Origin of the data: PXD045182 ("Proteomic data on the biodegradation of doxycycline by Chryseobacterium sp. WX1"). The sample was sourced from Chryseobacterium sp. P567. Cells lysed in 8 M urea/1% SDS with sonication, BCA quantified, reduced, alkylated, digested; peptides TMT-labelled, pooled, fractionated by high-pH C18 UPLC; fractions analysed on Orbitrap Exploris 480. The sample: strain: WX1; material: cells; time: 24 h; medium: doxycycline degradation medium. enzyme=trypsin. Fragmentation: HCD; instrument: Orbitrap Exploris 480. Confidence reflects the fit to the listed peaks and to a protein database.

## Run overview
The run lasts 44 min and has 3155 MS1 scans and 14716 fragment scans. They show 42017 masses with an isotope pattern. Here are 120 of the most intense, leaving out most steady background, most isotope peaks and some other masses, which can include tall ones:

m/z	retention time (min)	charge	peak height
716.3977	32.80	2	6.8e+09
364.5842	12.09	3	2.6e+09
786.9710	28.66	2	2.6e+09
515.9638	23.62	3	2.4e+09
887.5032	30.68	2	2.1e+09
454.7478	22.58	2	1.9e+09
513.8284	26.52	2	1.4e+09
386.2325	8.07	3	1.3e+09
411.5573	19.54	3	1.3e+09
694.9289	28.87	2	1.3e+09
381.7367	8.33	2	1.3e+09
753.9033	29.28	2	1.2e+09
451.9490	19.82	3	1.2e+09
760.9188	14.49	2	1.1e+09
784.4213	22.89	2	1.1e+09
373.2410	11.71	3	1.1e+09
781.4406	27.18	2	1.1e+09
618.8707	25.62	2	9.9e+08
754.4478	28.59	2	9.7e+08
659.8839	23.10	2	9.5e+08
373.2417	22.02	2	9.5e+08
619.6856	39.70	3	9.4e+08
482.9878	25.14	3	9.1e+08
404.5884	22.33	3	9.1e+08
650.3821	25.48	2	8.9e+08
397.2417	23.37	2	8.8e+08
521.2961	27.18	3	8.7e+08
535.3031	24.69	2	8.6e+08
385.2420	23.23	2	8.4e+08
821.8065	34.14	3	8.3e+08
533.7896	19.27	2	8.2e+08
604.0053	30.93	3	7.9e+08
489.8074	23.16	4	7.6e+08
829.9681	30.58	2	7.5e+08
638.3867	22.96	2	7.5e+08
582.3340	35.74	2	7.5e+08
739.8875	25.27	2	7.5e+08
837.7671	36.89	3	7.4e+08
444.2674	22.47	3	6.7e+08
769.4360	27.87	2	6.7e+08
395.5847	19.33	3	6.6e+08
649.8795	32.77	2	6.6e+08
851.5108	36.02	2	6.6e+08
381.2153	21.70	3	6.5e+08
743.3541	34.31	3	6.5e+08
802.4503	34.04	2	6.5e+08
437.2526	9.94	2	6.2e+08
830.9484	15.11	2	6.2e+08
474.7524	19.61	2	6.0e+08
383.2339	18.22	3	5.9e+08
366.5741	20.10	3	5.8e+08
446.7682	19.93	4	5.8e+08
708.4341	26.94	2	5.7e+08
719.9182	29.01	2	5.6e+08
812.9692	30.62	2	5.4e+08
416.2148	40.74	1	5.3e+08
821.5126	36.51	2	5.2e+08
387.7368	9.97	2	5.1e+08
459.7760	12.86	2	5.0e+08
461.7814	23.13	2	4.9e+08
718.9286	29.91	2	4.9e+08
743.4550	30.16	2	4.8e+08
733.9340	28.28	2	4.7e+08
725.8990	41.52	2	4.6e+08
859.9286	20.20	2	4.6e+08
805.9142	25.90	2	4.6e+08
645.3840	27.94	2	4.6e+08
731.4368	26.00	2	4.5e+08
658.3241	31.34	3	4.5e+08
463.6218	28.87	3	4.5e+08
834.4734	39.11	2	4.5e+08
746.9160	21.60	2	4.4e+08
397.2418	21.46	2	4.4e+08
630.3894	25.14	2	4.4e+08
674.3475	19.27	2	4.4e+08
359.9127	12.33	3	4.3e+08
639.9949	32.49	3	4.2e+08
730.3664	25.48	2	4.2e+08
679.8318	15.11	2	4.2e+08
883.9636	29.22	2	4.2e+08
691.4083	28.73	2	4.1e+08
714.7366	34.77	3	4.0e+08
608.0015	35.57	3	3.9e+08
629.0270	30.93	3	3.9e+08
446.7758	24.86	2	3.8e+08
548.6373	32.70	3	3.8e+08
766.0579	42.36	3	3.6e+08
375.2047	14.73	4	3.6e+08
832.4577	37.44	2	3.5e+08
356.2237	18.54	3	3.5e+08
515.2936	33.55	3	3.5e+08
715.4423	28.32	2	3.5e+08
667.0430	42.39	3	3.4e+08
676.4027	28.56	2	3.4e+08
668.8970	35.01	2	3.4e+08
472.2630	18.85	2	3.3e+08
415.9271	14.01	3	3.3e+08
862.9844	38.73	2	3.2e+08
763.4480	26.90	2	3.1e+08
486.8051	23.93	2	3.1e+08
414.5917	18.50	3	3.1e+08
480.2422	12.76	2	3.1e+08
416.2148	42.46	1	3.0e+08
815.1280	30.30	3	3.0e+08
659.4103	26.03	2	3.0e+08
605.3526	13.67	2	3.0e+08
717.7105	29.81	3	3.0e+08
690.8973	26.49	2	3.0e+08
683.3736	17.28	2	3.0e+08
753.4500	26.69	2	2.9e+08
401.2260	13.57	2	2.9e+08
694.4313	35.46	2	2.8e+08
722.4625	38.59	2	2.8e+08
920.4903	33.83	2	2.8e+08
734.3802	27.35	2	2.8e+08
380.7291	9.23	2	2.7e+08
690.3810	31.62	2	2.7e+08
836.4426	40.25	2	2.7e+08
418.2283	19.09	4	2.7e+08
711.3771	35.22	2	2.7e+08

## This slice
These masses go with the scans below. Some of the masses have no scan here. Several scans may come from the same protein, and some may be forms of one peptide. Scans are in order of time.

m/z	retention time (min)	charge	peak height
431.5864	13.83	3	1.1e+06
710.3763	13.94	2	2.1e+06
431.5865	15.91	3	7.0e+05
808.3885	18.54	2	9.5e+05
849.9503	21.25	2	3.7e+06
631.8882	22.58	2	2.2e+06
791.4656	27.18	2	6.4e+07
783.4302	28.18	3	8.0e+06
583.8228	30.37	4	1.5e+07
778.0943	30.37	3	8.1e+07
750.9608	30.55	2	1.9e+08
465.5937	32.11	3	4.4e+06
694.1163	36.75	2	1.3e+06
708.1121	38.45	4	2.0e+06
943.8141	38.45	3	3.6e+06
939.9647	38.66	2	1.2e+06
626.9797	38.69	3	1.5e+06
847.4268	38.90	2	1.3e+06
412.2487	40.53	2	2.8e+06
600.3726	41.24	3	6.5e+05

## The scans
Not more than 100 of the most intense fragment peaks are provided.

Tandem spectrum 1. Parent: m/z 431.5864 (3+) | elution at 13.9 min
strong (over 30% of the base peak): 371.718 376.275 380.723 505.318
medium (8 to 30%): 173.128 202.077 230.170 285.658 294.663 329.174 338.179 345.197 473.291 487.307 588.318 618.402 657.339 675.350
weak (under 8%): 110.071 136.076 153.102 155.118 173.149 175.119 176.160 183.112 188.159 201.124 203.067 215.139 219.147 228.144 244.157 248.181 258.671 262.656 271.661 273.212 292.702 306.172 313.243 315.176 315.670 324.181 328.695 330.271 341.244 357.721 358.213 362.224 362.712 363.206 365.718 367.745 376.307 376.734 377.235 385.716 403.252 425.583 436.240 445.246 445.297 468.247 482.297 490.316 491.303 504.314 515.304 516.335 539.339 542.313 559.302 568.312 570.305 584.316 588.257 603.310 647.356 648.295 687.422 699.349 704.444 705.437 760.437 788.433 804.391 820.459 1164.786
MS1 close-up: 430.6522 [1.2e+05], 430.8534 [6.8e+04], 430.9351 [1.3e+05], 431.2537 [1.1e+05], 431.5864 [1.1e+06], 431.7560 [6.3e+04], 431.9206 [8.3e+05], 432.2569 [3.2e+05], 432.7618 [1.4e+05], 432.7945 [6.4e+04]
Ranking:
#1 DK[TMT6plex]DSIEK[TMT6plex] (prob. 98%)
Fragment assignments: y1+ 376.275, y2+ 505.318, y3+ 618.402, y4+ 705.437, y5+ 820.459, b2+ 473.291, b3+ 588.318, b3++ 294.663, b4+ 675.350, b4++ 338.179, b5+ 788.433, y2-H2O+ 487.307, y2-H2O++ 244.157, y4-H2O+ 687.422, b2-H2O++ 228.144, b3-H2O+ 570.305, b3-H2O++ 285.658, b4-H2O+ 657.339, b4-H2O++ 329.174, b5-H2O++ 385.716, a2+ 445.297, a4+ 647.356, a5+ 760.437, parent-H2O+++ 425.583, internal-SI-CO 173.128, internal-SI-H2O 183.112, internal-SI 201.124, internal-DS 203.067, cleaved tag 230.170

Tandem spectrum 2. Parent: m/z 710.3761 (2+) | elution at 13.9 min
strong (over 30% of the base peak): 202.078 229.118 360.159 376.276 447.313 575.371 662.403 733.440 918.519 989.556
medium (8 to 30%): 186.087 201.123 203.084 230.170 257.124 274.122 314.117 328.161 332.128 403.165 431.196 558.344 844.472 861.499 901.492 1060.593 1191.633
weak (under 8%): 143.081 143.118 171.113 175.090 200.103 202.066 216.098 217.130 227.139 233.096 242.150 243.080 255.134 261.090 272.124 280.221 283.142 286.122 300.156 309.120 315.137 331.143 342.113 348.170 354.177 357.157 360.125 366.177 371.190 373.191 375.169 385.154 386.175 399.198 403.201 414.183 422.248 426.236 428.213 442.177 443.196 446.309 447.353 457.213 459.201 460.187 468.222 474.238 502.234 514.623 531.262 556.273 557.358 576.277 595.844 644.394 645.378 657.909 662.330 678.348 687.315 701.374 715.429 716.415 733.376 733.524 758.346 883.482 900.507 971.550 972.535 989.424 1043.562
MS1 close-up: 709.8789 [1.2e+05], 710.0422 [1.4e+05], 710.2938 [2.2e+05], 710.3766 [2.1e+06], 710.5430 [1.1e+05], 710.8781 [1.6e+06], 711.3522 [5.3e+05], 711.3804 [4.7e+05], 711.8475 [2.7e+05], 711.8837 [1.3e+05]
Ranking:
#1 VEMAAGQASQAK[TMT6plex] (prob. 99%)
Fragment assignments: y1+ 376.276, y2+ 447.313, y3+ 575.371, y4+ 662.403, y5+ 733.440, y6+ 861.499, y7+ 918.519, y8+ 989.556, y9+ 1060.593, y10+ 1191.633, b2+ 229.118, b3+ 360.159, b4+ 431.196, b5+ 502.234, b7+ 687.315, b8+ 758.346, y3-H2O+ 557.358, y3-NH3+ 558.344, y4-H2O+ 644.394, y4-NH3+ 645.378, y5-H2O+ 715.429, y5-NH3+ 716.415, y6-NH3+ 844.472, y6-H2O++ 422.248, y7-H2O+ 900.507, y7-NH3+ 901.492, y8-H2O+ 971.550, y8-NH3+ 972.535, y9-NH3+ 1043.562, a2+ 201.123, a4+ 403.201, a5+ 474.238, parent-H2O++ 701.374, internal-AA 143.081, internal-MA-CO 175.090, internal-GQ 186.087, internal-QA 200.103, internal-MA 203.084, internal-SQ 216.098, internal-EM-CO 233.096, internal-EM-H2O 243.080, internal-AGQ 257.124, internal-EM 261.090, internal-MAA 274.122, internal-EMA-H2O 314.117, internal-AAGQ 328.161, internal-MAAG 331.143, internal-EMA 332.128, internal-EMAA 403.165, cleaved tag 230.170

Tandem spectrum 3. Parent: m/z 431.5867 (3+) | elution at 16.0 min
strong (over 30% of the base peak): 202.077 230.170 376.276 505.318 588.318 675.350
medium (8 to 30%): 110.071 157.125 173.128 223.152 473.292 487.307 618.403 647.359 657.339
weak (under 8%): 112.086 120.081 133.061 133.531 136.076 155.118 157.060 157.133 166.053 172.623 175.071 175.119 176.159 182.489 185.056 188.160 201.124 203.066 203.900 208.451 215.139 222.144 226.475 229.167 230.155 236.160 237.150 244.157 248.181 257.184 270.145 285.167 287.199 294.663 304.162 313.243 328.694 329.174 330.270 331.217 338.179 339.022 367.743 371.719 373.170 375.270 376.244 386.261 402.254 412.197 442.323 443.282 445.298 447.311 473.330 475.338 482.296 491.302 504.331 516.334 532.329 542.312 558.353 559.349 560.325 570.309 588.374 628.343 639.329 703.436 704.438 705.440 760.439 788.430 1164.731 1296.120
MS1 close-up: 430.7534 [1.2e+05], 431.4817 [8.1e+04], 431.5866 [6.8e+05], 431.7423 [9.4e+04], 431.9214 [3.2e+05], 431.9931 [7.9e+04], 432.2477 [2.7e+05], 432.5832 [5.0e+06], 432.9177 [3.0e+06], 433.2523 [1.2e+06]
The same precursor as scan 1, but 2 min later. Recurring here: that scan's b3++, b4+, b4++, b5+, y1+, y2+, y3+ and y4+.
Ranking:
#1 DK[TMT6plex]DSIEK[TMT6plex] (prob. 95%)
Fragment assignments: y1+ 376.276, y2+ 505.318, y3+ 618.403, y4+ 705.440, b2+ 473.292, b2++ 237.150, b3+ 588.318, b3++ 294.663, b4+ 675.350, b4++ 338.179, b5+ 788.430, y2-H2O+ 487.307, y2-H2O++ 244.157, b3-H2O+ 570.309, b4-H2O+ 657.339, b4-H2O++ 329.174, a2+ 445.298, a3+ 560.325, a4+ 647.359, a5+ 760.439, internal-SI-CO 173.128, internal-DS-CO 175.071, internal-DS-H2O 185.056, internal-SI 201.124, internal-DS 203.066, cleaved tag 230.170

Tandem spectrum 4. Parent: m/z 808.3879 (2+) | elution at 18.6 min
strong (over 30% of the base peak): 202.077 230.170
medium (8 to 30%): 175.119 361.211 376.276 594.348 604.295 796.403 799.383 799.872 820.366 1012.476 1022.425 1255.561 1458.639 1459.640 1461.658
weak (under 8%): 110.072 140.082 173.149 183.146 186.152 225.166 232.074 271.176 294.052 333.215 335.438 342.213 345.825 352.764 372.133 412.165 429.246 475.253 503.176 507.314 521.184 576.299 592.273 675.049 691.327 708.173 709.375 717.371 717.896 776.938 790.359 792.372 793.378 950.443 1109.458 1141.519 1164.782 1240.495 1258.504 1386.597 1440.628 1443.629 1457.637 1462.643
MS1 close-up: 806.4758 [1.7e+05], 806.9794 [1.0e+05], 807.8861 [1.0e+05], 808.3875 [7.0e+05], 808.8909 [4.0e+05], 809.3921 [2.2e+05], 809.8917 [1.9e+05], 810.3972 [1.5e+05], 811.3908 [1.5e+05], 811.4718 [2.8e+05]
Ranking:
#1 [TMT6plex]-MNESESDSMK[TMT6plex] (prob. 99%)
Fragment assignments: y1+ 376.276, y2+ 507.314, y3+ 594.348, y4+ 709.375, y5+ 796.403, y7+ 1012.476, y8+ 1141.519, y9+ 1255.561, b1+ 361.211, b2+ 475.253, b3+ 604.295, b4+ 691.327, b5+ 820.366, b7+ 1022.425, b8+ 1109.458, b9+ 1240.495, a1+ 333.215, a3+ 576.299, a5+ 792.372, parent-H2O++ 799.383, parent-NH3++ 799.872, cleaved tag 230.170

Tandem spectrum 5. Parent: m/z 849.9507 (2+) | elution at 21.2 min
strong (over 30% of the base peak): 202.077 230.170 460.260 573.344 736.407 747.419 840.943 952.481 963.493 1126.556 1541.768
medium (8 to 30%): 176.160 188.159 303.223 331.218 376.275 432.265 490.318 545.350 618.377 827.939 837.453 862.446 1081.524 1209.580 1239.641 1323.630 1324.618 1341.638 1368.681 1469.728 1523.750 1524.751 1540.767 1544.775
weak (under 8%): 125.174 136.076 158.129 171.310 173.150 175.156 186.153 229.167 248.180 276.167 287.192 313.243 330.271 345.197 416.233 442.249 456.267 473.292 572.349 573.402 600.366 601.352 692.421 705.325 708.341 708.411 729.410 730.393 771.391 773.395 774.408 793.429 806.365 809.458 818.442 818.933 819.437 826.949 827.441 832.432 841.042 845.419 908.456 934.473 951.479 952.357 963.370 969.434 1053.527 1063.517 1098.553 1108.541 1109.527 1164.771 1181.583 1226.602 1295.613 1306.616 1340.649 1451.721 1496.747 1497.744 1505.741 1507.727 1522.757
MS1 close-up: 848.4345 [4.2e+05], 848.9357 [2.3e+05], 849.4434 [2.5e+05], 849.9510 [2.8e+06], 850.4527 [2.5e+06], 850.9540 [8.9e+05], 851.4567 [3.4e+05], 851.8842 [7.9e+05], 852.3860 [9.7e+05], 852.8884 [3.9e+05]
Ranking:
#1 [TMT6plex]-TEIYTDEQNK[TMT6plex] (prob. 99%)
Fragment assignments: y1+ 376.275, y2+ 490.318, y3+ 618.377, y4+ 747.419, y5+ 862.446, y6+ 963.493, y7+ 1126.556, y8+ 1239.641, y9+ 1368.681, b1+ 331.218, b2+ 460.260, b3+ 573.344, b4+ 736.407, b5+ 837.453, b6+ 952.481, b7+ 1081.524, b8+ 1209.580, b9+ 1323.630, y2-NH3+ 473.292, y3-H2O+ 600.366, y3-NH3+ 601.352, y4-H2O+ 729.410, y4-NH3+ 730.393, y5-NH3+ 845.419, y7-H2O+ 1108.541, y7-NH3+ 1109.527, b2-H2O+ 442.249, b5-H2O+ 819.437, b6-H2O+ 934.473, b7-H2O+ 1063.517, a1+ 303.223, a2+ 432.265, a3+ 545.350, a4+ 708.411, a5+ 809.458, a7+ 1053.527, a8+ 1181.583, parent-H2O++ 840.943, Y immonium 136.076, cleaved tag 230.170

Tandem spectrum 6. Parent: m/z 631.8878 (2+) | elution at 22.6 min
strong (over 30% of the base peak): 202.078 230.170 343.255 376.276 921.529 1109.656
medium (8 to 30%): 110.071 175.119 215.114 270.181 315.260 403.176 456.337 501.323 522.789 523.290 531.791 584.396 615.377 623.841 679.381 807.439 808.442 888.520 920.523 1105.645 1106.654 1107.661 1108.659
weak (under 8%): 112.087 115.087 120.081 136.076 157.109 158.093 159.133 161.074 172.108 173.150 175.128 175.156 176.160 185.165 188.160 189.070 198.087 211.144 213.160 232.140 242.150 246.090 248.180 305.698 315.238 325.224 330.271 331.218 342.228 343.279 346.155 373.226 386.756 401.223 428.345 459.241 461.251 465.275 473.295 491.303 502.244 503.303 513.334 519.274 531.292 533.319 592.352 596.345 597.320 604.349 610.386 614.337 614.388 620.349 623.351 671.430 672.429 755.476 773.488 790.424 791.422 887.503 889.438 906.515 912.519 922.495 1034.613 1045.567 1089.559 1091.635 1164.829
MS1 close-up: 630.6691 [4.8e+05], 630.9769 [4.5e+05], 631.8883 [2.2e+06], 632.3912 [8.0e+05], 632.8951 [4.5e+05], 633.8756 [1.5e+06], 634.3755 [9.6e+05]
Ranking:
#1 [TMT6plex]-IIQSTDK[TMT6plex] (prob. 99%)
Fragment assignments: y1+ 376.276, y2+ 491.303, y3+ 592.352, y4+ 679.381, y5+ 807.439, y6+ 920.523, b1+ 343.255, b2+ 456.337, b3+ 584.396, b4+ 671.430, b6+ 887.503, y2-H2O+ 473.295, a1+ 315.260, a2+ 428.345, cleaved tag 230.170, y5+ isotope 808.442

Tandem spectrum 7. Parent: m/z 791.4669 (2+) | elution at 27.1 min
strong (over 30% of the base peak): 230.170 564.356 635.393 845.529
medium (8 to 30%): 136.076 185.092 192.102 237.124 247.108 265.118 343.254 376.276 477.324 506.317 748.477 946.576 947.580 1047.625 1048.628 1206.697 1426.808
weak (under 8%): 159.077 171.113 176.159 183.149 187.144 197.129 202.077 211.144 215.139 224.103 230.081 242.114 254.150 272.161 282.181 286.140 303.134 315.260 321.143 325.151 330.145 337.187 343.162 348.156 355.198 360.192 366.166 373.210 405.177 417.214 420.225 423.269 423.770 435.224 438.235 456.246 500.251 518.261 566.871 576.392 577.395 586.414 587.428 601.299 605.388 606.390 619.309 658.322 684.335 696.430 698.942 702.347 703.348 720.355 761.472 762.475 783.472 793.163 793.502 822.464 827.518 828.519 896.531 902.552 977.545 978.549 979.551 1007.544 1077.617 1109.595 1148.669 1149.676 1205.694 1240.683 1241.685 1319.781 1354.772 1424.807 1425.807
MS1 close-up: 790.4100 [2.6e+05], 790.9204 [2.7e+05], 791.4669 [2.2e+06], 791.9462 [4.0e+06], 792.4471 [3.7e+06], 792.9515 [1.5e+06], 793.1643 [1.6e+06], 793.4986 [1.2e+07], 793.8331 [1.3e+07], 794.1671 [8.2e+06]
Ranking:
#1 [TMT6plex]-IYVSEGQTVK[TMT6plex] (prob. 85%)
Fragment assignments: y1+ 376.276, y3+ 576.392, y5+ 761.472, y7+ 977.545, b1+ 343.254, b2+ 506.317, b3+ 605.388, a1+ 315.260, a3+ 577.395, Y immonium 136.076, cleaved tag 230.170

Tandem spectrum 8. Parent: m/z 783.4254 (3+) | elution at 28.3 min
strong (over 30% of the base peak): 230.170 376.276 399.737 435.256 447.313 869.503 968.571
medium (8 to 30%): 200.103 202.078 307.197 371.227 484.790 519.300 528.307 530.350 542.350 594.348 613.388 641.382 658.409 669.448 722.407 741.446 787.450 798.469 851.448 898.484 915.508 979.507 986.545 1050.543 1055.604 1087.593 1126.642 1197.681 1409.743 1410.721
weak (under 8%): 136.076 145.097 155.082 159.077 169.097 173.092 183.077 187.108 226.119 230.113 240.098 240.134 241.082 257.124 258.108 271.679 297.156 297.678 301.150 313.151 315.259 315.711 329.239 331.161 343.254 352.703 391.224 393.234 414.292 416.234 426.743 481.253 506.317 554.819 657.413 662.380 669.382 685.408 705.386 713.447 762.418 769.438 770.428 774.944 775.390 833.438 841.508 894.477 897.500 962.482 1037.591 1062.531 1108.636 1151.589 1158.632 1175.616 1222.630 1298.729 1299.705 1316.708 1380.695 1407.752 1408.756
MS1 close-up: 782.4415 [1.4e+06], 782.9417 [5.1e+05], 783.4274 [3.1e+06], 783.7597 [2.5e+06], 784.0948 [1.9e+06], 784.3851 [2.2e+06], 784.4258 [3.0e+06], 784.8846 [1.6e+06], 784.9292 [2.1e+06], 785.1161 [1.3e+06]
Ranking:
#1 [TMT6plex]-IAQAQGAVSAATAQEQM[Oxidation]AK[TMT6plex] (prob. 99%)
Fragment assignments: y1+ 376.276, y2+ 447.313, y3+ 594.348, y3++ 297.678, y4+ 722.407, y5+ 851.448, y6+ 979.507, y7+ 1050.543, y8+ 1151.589, y9+ 1222.630, y11+ 1380.695, b1+ 343.254, b2+ 414.292, b3+ 542.350, b4+ 613.388, b5+ 741.446, b6+ 798.469, b7+ 869.503, b8+ 968.571, b9+ 1055.604, b10+ 1126.642, b11+ 1197.681, b12+ 1298.729, y3-CH4SO+ 530.350, y4-CH4SO+ 658.409, y4-NH3+ 705.386, y5-CH4SO+ 787.450, y5-H2O+ 833.438, y6-CH4SO+ 915.508, y6-NH3+ 962.482, y6-H2O++ 481.253, y7-CH4SO+ 986.545, y8-CH4SO+ 1087.593, y9-CH4SO+ 1158.632, y11-CH4SO+ 1316.708, b9-H2O+ 1037.591, b10-H2O+ 1108.636, a1+ 315.259, a5+ 713.447, a7+ 841.508, internal-AT-CO 145.097, internal-AT-H2O 155.082, internal-SA 159.077, internal-VS-H2O 169.097, internal-AT 173.092, internal-VS 187.108, internal-AQ 200.103, internal-SAA 230.113, internal-QE-H2O 240.098, internal-AQG 257.124, internal-QE 258.108, internal-TAQ 301.150, internal-SAAT 331.161, cleaved tag 230.170

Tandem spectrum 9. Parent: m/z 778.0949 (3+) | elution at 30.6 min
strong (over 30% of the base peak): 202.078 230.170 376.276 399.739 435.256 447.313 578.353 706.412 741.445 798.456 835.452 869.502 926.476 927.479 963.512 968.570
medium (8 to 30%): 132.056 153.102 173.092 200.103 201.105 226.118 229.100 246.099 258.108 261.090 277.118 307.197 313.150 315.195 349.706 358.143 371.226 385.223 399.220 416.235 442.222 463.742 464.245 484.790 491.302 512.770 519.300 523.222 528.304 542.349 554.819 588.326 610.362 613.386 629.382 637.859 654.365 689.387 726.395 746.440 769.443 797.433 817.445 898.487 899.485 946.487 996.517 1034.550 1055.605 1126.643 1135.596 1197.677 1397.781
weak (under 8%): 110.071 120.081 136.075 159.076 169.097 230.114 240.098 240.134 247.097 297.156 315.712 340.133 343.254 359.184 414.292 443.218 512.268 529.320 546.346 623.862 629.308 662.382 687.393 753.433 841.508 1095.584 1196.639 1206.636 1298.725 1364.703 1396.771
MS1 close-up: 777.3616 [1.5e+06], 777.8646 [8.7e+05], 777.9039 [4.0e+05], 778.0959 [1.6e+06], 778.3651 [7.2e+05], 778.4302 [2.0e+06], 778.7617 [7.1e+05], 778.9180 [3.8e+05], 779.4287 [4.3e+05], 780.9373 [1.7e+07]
Relative to scan 8, the neutral mass is about 15.99 Da lighter. Shared peaks include scan 8's b7+, b8+, b9+, b10+, b11+, b12+, y1+ and y2+. Moved by the same mass: scan 8's y3+ to 578.353, y4+ to 706.412, y5+ to 835.452, y6+ to 963.512, y7+ to 1034.550.
Ranking:
#1 [TMT6plex]-IAQAQGAVSAATAQEQMAK[TMT6plex] (prob. 99%)
Fragment assignments: y1+ 376.276, y2+ 447.313, y3+ 578.353, y4+ 706.412, y5+ 835.452, y6+ 963.512, y7+ 1034.550, y8+ 1135.596, y9+ 1206.636, y11+ 1364.703, b1+ 343.254, b2+ 414.292, b3+ 542.349, b4+ 613.386, b5+ 741.445, b7+ 869.502, b8+ 968.570, b9+ 1055.605, b10+ 1126.643, b11+ 1197.677, b12+ 1298.725, y4-NH3+ 689.387, y5-H2O+ 817.445, y6-NH3+ 946.487, a7+ 841.508, internal-SAA 230.114, cleaved tag 230.170

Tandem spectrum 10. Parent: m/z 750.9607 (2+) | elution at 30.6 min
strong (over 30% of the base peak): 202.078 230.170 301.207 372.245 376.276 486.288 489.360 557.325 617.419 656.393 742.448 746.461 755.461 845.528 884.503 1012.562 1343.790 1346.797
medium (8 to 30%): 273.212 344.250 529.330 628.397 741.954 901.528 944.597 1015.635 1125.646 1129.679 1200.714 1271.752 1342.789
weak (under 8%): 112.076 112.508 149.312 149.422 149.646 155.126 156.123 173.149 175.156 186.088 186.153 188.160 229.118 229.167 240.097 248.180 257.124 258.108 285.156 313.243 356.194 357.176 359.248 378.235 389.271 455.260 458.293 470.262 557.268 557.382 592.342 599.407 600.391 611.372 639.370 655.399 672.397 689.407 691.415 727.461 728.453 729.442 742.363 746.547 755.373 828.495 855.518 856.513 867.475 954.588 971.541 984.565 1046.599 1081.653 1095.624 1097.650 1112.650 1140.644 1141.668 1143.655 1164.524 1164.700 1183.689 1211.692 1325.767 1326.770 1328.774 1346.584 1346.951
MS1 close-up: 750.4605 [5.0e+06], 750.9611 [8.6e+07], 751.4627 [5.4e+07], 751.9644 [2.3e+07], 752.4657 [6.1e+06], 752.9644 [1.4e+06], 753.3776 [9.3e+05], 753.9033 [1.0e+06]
Ranking:
#1 [TMT6plex]-AANAVVEQLK[TMT6plex] (prob. 99%)
Fragment assignments: y1+ 376.276, y2+ 489.360, y3+ 617.419, y4+ 746.461, y5+ 845.528, y6+ 944.597, y7+ 1015.635, y8+ 1129.679, y9+ 1200.714, b1+ 301.207, b2+ 372.245, b3+ 486.288, b4+ 557.325, b5+ 656.393, b6+ 755.461, b7+ 884.503, b8+ 1012.562, b9+ 1125.646, y1-NH3+ 359.248, y3-H2O+ 599.407, y3-NH3+ 600.391, y4-H2O+ 728.453, y5-NH3+ 828.495, y8-NH3+ 1112.650, y9-NH3+ 1183.689, y9-NH3++ 592.342, b5-NH3+ 639.370, b7-NH3+ 867.475, a1+ 273.212, a2+ 344.250, a3+ 458.293, a4+ 529.330, a5+ 628.397, a6+ 727.461, a7+ 856.513, a8+ 984.565, a9+ 1097.650, parent-H2O++ 741.954, parent-NH3++ 742.448, internal-AN 186.088, internal-VE 229.118, internal-EQ-H2O 240.097, internal-ANA 257.124, internal-EQ 258.108, internal-NAV 285.156, internal-ANAV 356.194, internal-VEQ 357.176, internal-VEQL 470.262, cleaved tag 230.170

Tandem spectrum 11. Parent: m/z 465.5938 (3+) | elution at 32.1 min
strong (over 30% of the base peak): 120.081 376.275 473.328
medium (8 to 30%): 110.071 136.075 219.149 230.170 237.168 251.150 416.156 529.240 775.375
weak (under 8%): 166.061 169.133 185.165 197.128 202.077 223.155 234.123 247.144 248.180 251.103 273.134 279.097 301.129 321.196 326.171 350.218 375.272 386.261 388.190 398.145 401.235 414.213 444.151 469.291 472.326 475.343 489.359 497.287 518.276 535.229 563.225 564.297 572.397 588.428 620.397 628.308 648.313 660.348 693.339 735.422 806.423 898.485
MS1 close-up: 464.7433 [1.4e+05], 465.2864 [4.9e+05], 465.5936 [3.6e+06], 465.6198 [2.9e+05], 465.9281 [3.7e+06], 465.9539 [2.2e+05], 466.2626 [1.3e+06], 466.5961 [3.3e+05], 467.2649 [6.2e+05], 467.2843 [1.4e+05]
Ranking:
#1 FVIHYDFPK[TMT6plex] (prob. 99%)
Fragment assignments: y1+ 376.275, y2+ 473.328, y2++ 237.168, y3+ 620.397, y4+ 735.422, y5+ 898.485, y6++ 518.276, b2+ 247.144, b4+ 497.287, b5+ 660.348, b6+ 775.375, b6++ 388.190, a2+ 219.149, a4+ 469.291, internal-IH-CO 223.155, internal-YD-CO 251.103, internal-IH 251.150, internal-HY-CO 273.134, internal-YD 279.097, internal-HY 301.129, internal-VIH 350.218, internal-IHY 414.213, internal-HYD 416.156, internal-IHYD 529.240, internal-HYDF 563.225, H immonium 110.071, F immonium 120.081, Y immonium 136.075, cleaved tag 230.170

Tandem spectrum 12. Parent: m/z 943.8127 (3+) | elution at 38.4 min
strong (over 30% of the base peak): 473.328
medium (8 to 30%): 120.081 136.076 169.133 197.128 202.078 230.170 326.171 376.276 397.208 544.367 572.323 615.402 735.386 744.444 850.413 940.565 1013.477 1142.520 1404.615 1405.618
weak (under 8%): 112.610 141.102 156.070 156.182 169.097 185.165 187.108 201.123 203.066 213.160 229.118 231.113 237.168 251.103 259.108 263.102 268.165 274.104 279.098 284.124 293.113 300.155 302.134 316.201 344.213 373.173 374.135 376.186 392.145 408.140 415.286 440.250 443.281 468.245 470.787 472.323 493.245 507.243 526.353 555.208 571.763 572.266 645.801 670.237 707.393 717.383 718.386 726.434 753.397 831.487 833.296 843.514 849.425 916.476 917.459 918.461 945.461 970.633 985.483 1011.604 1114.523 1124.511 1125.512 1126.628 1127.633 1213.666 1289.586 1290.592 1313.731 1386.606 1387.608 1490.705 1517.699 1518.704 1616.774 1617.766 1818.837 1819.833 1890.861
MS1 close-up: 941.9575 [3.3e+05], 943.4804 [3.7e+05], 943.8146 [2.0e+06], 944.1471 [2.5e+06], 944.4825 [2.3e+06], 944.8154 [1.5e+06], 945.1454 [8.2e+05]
Ranking:
#1 [TMT6plex]-NVEYN[Deamidated]YEFDIVSDAPVEAAPK[TMT6plex] (prob. 98%)
Fragment assignments: y1+ 376.276, y2+ 473.328, y2++ 237.168, y3+ 544.367, y4+ 615.402, y5+ 744.444, y6+ 843.514, y7+ 940.565, y7++ 470.787, y8+ 1011.604, y9+ 1126.628, y10+ 1213.666, b1+ 344.213, b2+ 443.281, b3+ 572.323, b4+ 735.386, b5+ 850.413, b6+ 1013.477, b7+ 1142.520, b8+ 1289.586, b9+ 1404.615, b10+ 1517.699, b11+ 1616.774, b13+ 1818.837, y3-H2O+ 526.353, y5-H2O+ 726.434, b4-H2O+ 717.383, b7-H2O+ 1124.511, b9-H2O+ 1386.606, a2+ 415.286, a4+ 707.393, a6+ 985.483, a7+ 1114.523, internal-AP-CO 141.102, internal-AP 169.097, internal-PV-CO 169.133, internal-IV-CO 185.165, internal-VS 187.108, internal-PV 197.128, internal-VE-CO 201.123, internal-SD 203.066, internal-IV 213.160, internal-VE 229.118, internal-YN[Deamidated]-CO 251.103, internal-FD 263.102, internal-APV 268.165, internal-SDA 274.104, internal-YN[Deamidated] 279.098, internal-DAP 284.124, internal-EY 293.113, internal-VEA 300.155, internal-VSD 302.134, internal-PVE 326.171, internal-VSDA 373.173, internal-EFD-H2O 374.135, internal-FDI 376.186, internal-EFD 392.145, internal-APVE 397.208, internal-EYN[Deamidated] 408.140, internal-PVEAA 468.245, internal-N[Deamidated]YEF 555.208, F immonium 120.081, Y immonium 136.076, cleaved tag 230.170, y9+ isotope 1127.633, b8+ isotope 1290.592, b9-H2O+ isotope 1387.608, b9+ isotope 1405.618, b10+ isotope 1518.704, b11+ isotope 1617.766, b13+ isotope 1819.833

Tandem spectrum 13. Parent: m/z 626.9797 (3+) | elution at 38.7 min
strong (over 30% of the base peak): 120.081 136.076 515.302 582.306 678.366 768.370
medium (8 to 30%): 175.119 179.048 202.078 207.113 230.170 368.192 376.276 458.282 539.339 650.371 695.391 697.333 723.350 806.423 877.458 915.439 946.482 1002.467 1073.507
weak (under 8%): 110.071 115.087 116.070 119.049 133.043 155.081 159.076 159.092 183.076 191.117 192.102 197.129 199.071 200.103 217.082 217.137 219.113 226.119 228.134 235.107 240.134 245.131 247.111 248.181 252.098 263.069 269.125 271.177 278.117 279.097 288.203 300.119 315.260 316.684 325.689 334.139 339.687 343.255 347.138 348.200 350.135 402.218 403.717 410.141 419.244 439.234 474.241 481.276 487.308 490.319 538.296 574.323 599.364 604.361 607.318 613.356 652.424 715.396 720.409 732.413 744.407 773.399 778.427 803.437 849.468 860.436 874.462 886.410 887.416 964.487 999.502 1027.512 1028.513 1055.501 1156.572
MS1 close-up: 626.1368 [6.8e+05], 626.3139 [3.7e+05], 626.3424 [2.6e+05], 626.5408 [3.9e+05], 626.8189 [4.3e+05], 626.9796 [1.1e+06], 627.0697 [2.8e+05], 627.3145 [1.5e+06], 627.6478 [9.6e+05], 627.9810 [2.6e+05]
Ranking:
#1 [TMT6plex]-IDGYQASFADYMIR (prob. 99%)
Fragment assignments: y1+ 175.119, y2+ 288.203, y3+ 419.244, y4+ 582.306, y5+ 697.333, y6+ 768.370, y7+ 915.439, y8+ 1002.467, y9+ 1073.507, b1+ 343.255, b2+ 458.282, b3+ 515.302, b4+ 678.366, b5+ 806.423, b6+ 877.458, b7+ 964.487, y2-NH3+ 271.177, y3-NH3+ 402.218, y9-H2O+ 1055.501, b6-NH3+ 860.436, b7-H2O+ 946.482, a1+ 315.260, a3+ 487.308, a4+ 650.371, a5+ 778.427, a6+ 849.468, internal-AS 159.076, internal-FA-CO 191.117, internal-QA 200.103, internal-SF-CO 207.113, internal-MI-CO 217.137, internal-FA 219.113, internal-SF 235.107, internal-MI 245.131, internal-DY 279.097, internal-FAD 334.139, internal-ADY 350.135, internal-DYM 410.141, F immonium 120.081, Y immonium 136.076, cleaved tag 230.170

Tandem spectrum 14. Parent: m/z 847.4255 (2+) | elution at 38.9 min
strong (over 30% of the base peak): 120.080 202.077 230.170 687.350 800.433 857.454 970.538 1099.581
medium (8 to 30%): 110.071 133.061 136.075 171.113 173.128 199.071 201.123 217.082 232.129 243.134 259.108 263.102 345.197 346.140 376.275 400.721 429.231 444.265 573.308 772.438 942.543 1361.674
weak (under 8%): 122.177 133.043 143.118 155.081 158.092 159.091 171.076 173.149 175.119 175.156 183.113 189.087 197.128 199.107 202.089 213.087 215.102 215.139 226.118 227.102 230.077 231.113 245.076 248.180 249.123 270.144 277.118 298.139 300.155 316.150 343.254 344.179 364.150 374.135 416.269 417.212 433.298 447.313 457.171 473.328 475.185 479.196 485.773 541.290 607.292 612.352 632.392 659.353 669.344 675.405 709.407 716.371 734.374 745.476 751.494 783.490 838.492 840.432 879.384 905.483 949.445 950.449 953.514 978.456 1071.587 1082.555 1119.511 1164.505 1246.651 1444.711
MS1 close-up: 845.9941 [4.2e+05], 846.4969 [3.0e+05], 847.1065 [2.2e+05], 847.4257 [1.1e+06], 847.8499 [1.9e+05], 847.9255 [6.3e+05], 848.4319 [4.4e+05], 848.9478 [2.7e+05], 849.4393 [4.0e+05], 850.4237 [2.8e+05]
Ranking:
#1 [TMT6plex]-DVENLGLEFDTVN (prob. 99%)
Fragment assignments: y1+ 133.061, y2+ 232.129, b1+ 345.197, b2+ 444.265, b3+ 573.308, b4+ 687.350, b5+ 800.433, b6+ 857.454, b7+ 970.538, b8+ 1099.581, b9+ 1246.651, b10+ 1361.674, y2-NH3+ 215.102, y3-NH3+ 316.150, b4-H2O+ 669.344, b6-NH3+ 840.432, b7-NH3+ 953.514, b8-NH3+ 1082.555, b11-H2O+ 1444.711, a2+ 416.269, a4+ 659.353, a5+ 772.438, a7+ 942.543, a8+ 1071.587, internal-LG-CO 143.118, internal-LG 171.113, internal-TV-CO 173.128, internal-TV-H2O 183.113, internal-DT-CO 189.087, internal-DT-H2O 199.071, internal-TV 201.123, internal-LE-CO 215.139, internal-DT 217.082, internal-LE 243.134, internal-EF-CO 249.123, internal-EF-H2O 259.108, internal-FD 263.102, internal-EF 277.118, internal-GLE 300.155, internal-FDT-H2O 346.140, internal-FDT 364.150, F immonium 120.080, cleaved tag 230.170

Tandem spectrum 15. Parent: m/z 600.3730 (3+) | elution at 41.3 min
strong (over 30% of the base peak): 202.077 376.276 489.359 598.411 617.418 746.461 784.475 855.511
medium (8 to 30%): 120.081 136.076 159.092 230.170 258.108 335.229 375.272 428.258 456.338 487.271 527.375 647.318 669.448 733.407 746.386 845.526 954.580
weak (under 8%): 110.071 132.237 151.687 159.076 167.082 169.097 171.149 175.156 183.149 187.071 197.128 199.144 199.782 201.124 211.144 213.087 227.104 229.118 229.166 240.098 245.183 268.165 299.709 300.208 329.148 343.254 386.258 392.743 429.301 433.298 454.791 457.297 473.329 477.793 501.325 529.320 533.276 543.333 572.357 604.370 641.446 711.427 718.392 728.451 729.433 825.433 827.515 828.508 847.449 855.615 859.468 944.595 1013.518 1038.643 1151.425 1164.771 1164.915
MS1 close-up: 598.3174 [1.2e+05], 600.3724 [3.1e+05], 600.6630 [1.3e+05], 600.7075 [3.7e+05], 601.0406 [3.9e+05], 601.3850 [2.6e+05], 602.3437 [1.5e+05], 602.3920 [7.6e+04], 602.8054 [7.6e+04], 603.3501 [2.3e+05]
Against scan 10, the neutral mass is about 298.19 Da heavier. The peaks in common include that scan's y1+, y2+, y3+, y4+, y5+ and y6+. Moved by the same mass: scan 10's b3+ to 784.475 (b6+ here), b4+ to 855.511 (b7+ here), b5+ to 954.580 (b8+ here).
Ranking:
#1 [TMT6plex]-LIAAAN[Deamidated]AVVEQLK[TMT6plex] (prob. 99%)
Fragment assignments: y1+ 376.276, y2+ 489.359, y2++ 245.183, y3+ 617.418, y4+ 746.461, y5+ 845.526, y6+ 944.595, b1+ 343.254, b2+ 456.338, b3+ 527.375, b4+ 598.411, b5+ 669.448, b6+ 784.475, b7+ 855.511, b8+ 954.580, y4-H2O+ 728.451, y4-NH3+ 729.433, y5-H2O+ 827.515, y5-NH3+ 828.508, internal-AN[Deamidated]-CO 159.076, internal-VV-CO 171.149, internal-AN[Deamidated] 187.071, internal-VV 199.144, internal-VE-CO 201.124, internal-VE 229.118, internal-EQ-H2O 240.098, internal-EQ 258.108, cleaved tag 230.170

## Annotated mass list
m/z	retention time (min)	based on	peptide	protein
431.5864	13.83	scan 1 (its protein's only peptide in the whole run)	DK[TMT6plex]DSIEK[TMT6plex]	dapF (rests on one peptide)
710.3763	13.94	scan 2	VEMAAGQASQAK[TMT6plex]	Biotin/lipoyl-binding protein (A0A411DIS1)
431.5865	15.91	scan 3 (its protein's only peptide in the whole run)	DK[TMT6plex]DSIEK[TMT6plex]	dapF (rests on one peptide)
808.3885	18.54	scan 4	[TMT6plex]-MNESESDSMK[TMT6plex]	recQ
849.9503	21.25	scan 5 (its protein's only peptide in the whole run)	[TMT6plex]-TEIYTDEQNK[TMT6plex]	ArsR family transcriptional regulator (A0A411DKY3) (rests on one peptide)
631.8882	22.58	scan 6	[TMT6plex]-IIQSTDK[TMT6plex]	recQ
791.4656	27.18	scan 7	[TMT6plex]-IYVSEGQTVK[TMT6plex]	Biotin/lipoyl-binding protein (A0A411DIS1)
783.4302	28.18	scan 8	[TMT6plex]-IAQAQGAVSAATAQEQM[Oxidation]AK[TMT6plex]	Biotin/lipoyl-binding protein (A0A411DIS1)
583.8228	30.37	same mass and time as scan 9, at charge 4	[TMT6plex]-IAQAQGAVSAATAQEQMAK[TMT6plex]	Biotin/lipoyl-binding protein (A0A411DIS1)
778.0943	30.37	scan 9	[TMT6plex]-IAQAQGAVSAATAQEQMAK[TMT6plex]	Biotin/lipoyl-binding protein (A0A411DIS1)
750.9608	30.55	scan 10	[TMT6plex]-AANAVVEQLK[TMT6plex]	rplI
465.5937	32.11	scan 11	FVIHYDFPK[TMT6plex]	recQ
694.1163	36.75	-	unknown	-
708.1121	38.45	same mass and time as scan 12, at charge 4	[TMT6plex]-NVEYN[Deamidated]YEFDIVSDAPVEAAPK[TMT6plex]	rplI
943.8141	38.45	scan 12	[TMT6plex]-NVEYN[Deamidated]YEFDIVSDAPVEAAPK[TMT6plex]	rplI
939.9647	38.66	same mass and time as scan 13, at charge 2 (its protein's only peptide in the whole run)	[TMT6plex]-IDGYQASFADYMIR	RDD family protein (A0A411DNB6) (rests on one peptide)
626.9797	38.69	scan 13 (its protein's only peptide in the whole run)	[TMT6plex]-IDGYQASFADYMIR	RDD family protein (A0A411DNB6) (rests on one peptide)
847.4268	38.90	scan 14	[TMT6plex]-DVENLGLEFDTVN	rplI
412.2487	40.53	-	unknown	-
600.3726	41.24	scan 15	[TMT6plex]-LIAAAN[Deamidated]AVVEQLK[TMT6plex]	rplI

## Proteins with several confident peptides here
- Scans 2, 7, 8 and 9: 3 peptides of Biotin/lipoyl-binding protein (EU348_02920, A0A411DIS1, Chryseobacterium indologenes). These scans cover residues 50-59, 76-94 and 173-184 of its 318 residues.
- Scans 4, 6 and 11: 3 peptides of DNA helicase RecQ (recQ, A0A5R9PSX4, Chryseobacterium indologenes). These scans cover residues 305-313, 637-643 and 697-706 of its 734 residues.
- Scans 10, 12, 14 and 15: 4 peptides of Large ribosomal subunit protein bL9 (rplI, A0A411DL22, Chryseobacterium indologenes). These scans cover residues 8-20, 61-73 and 136-156 of its 165 residues.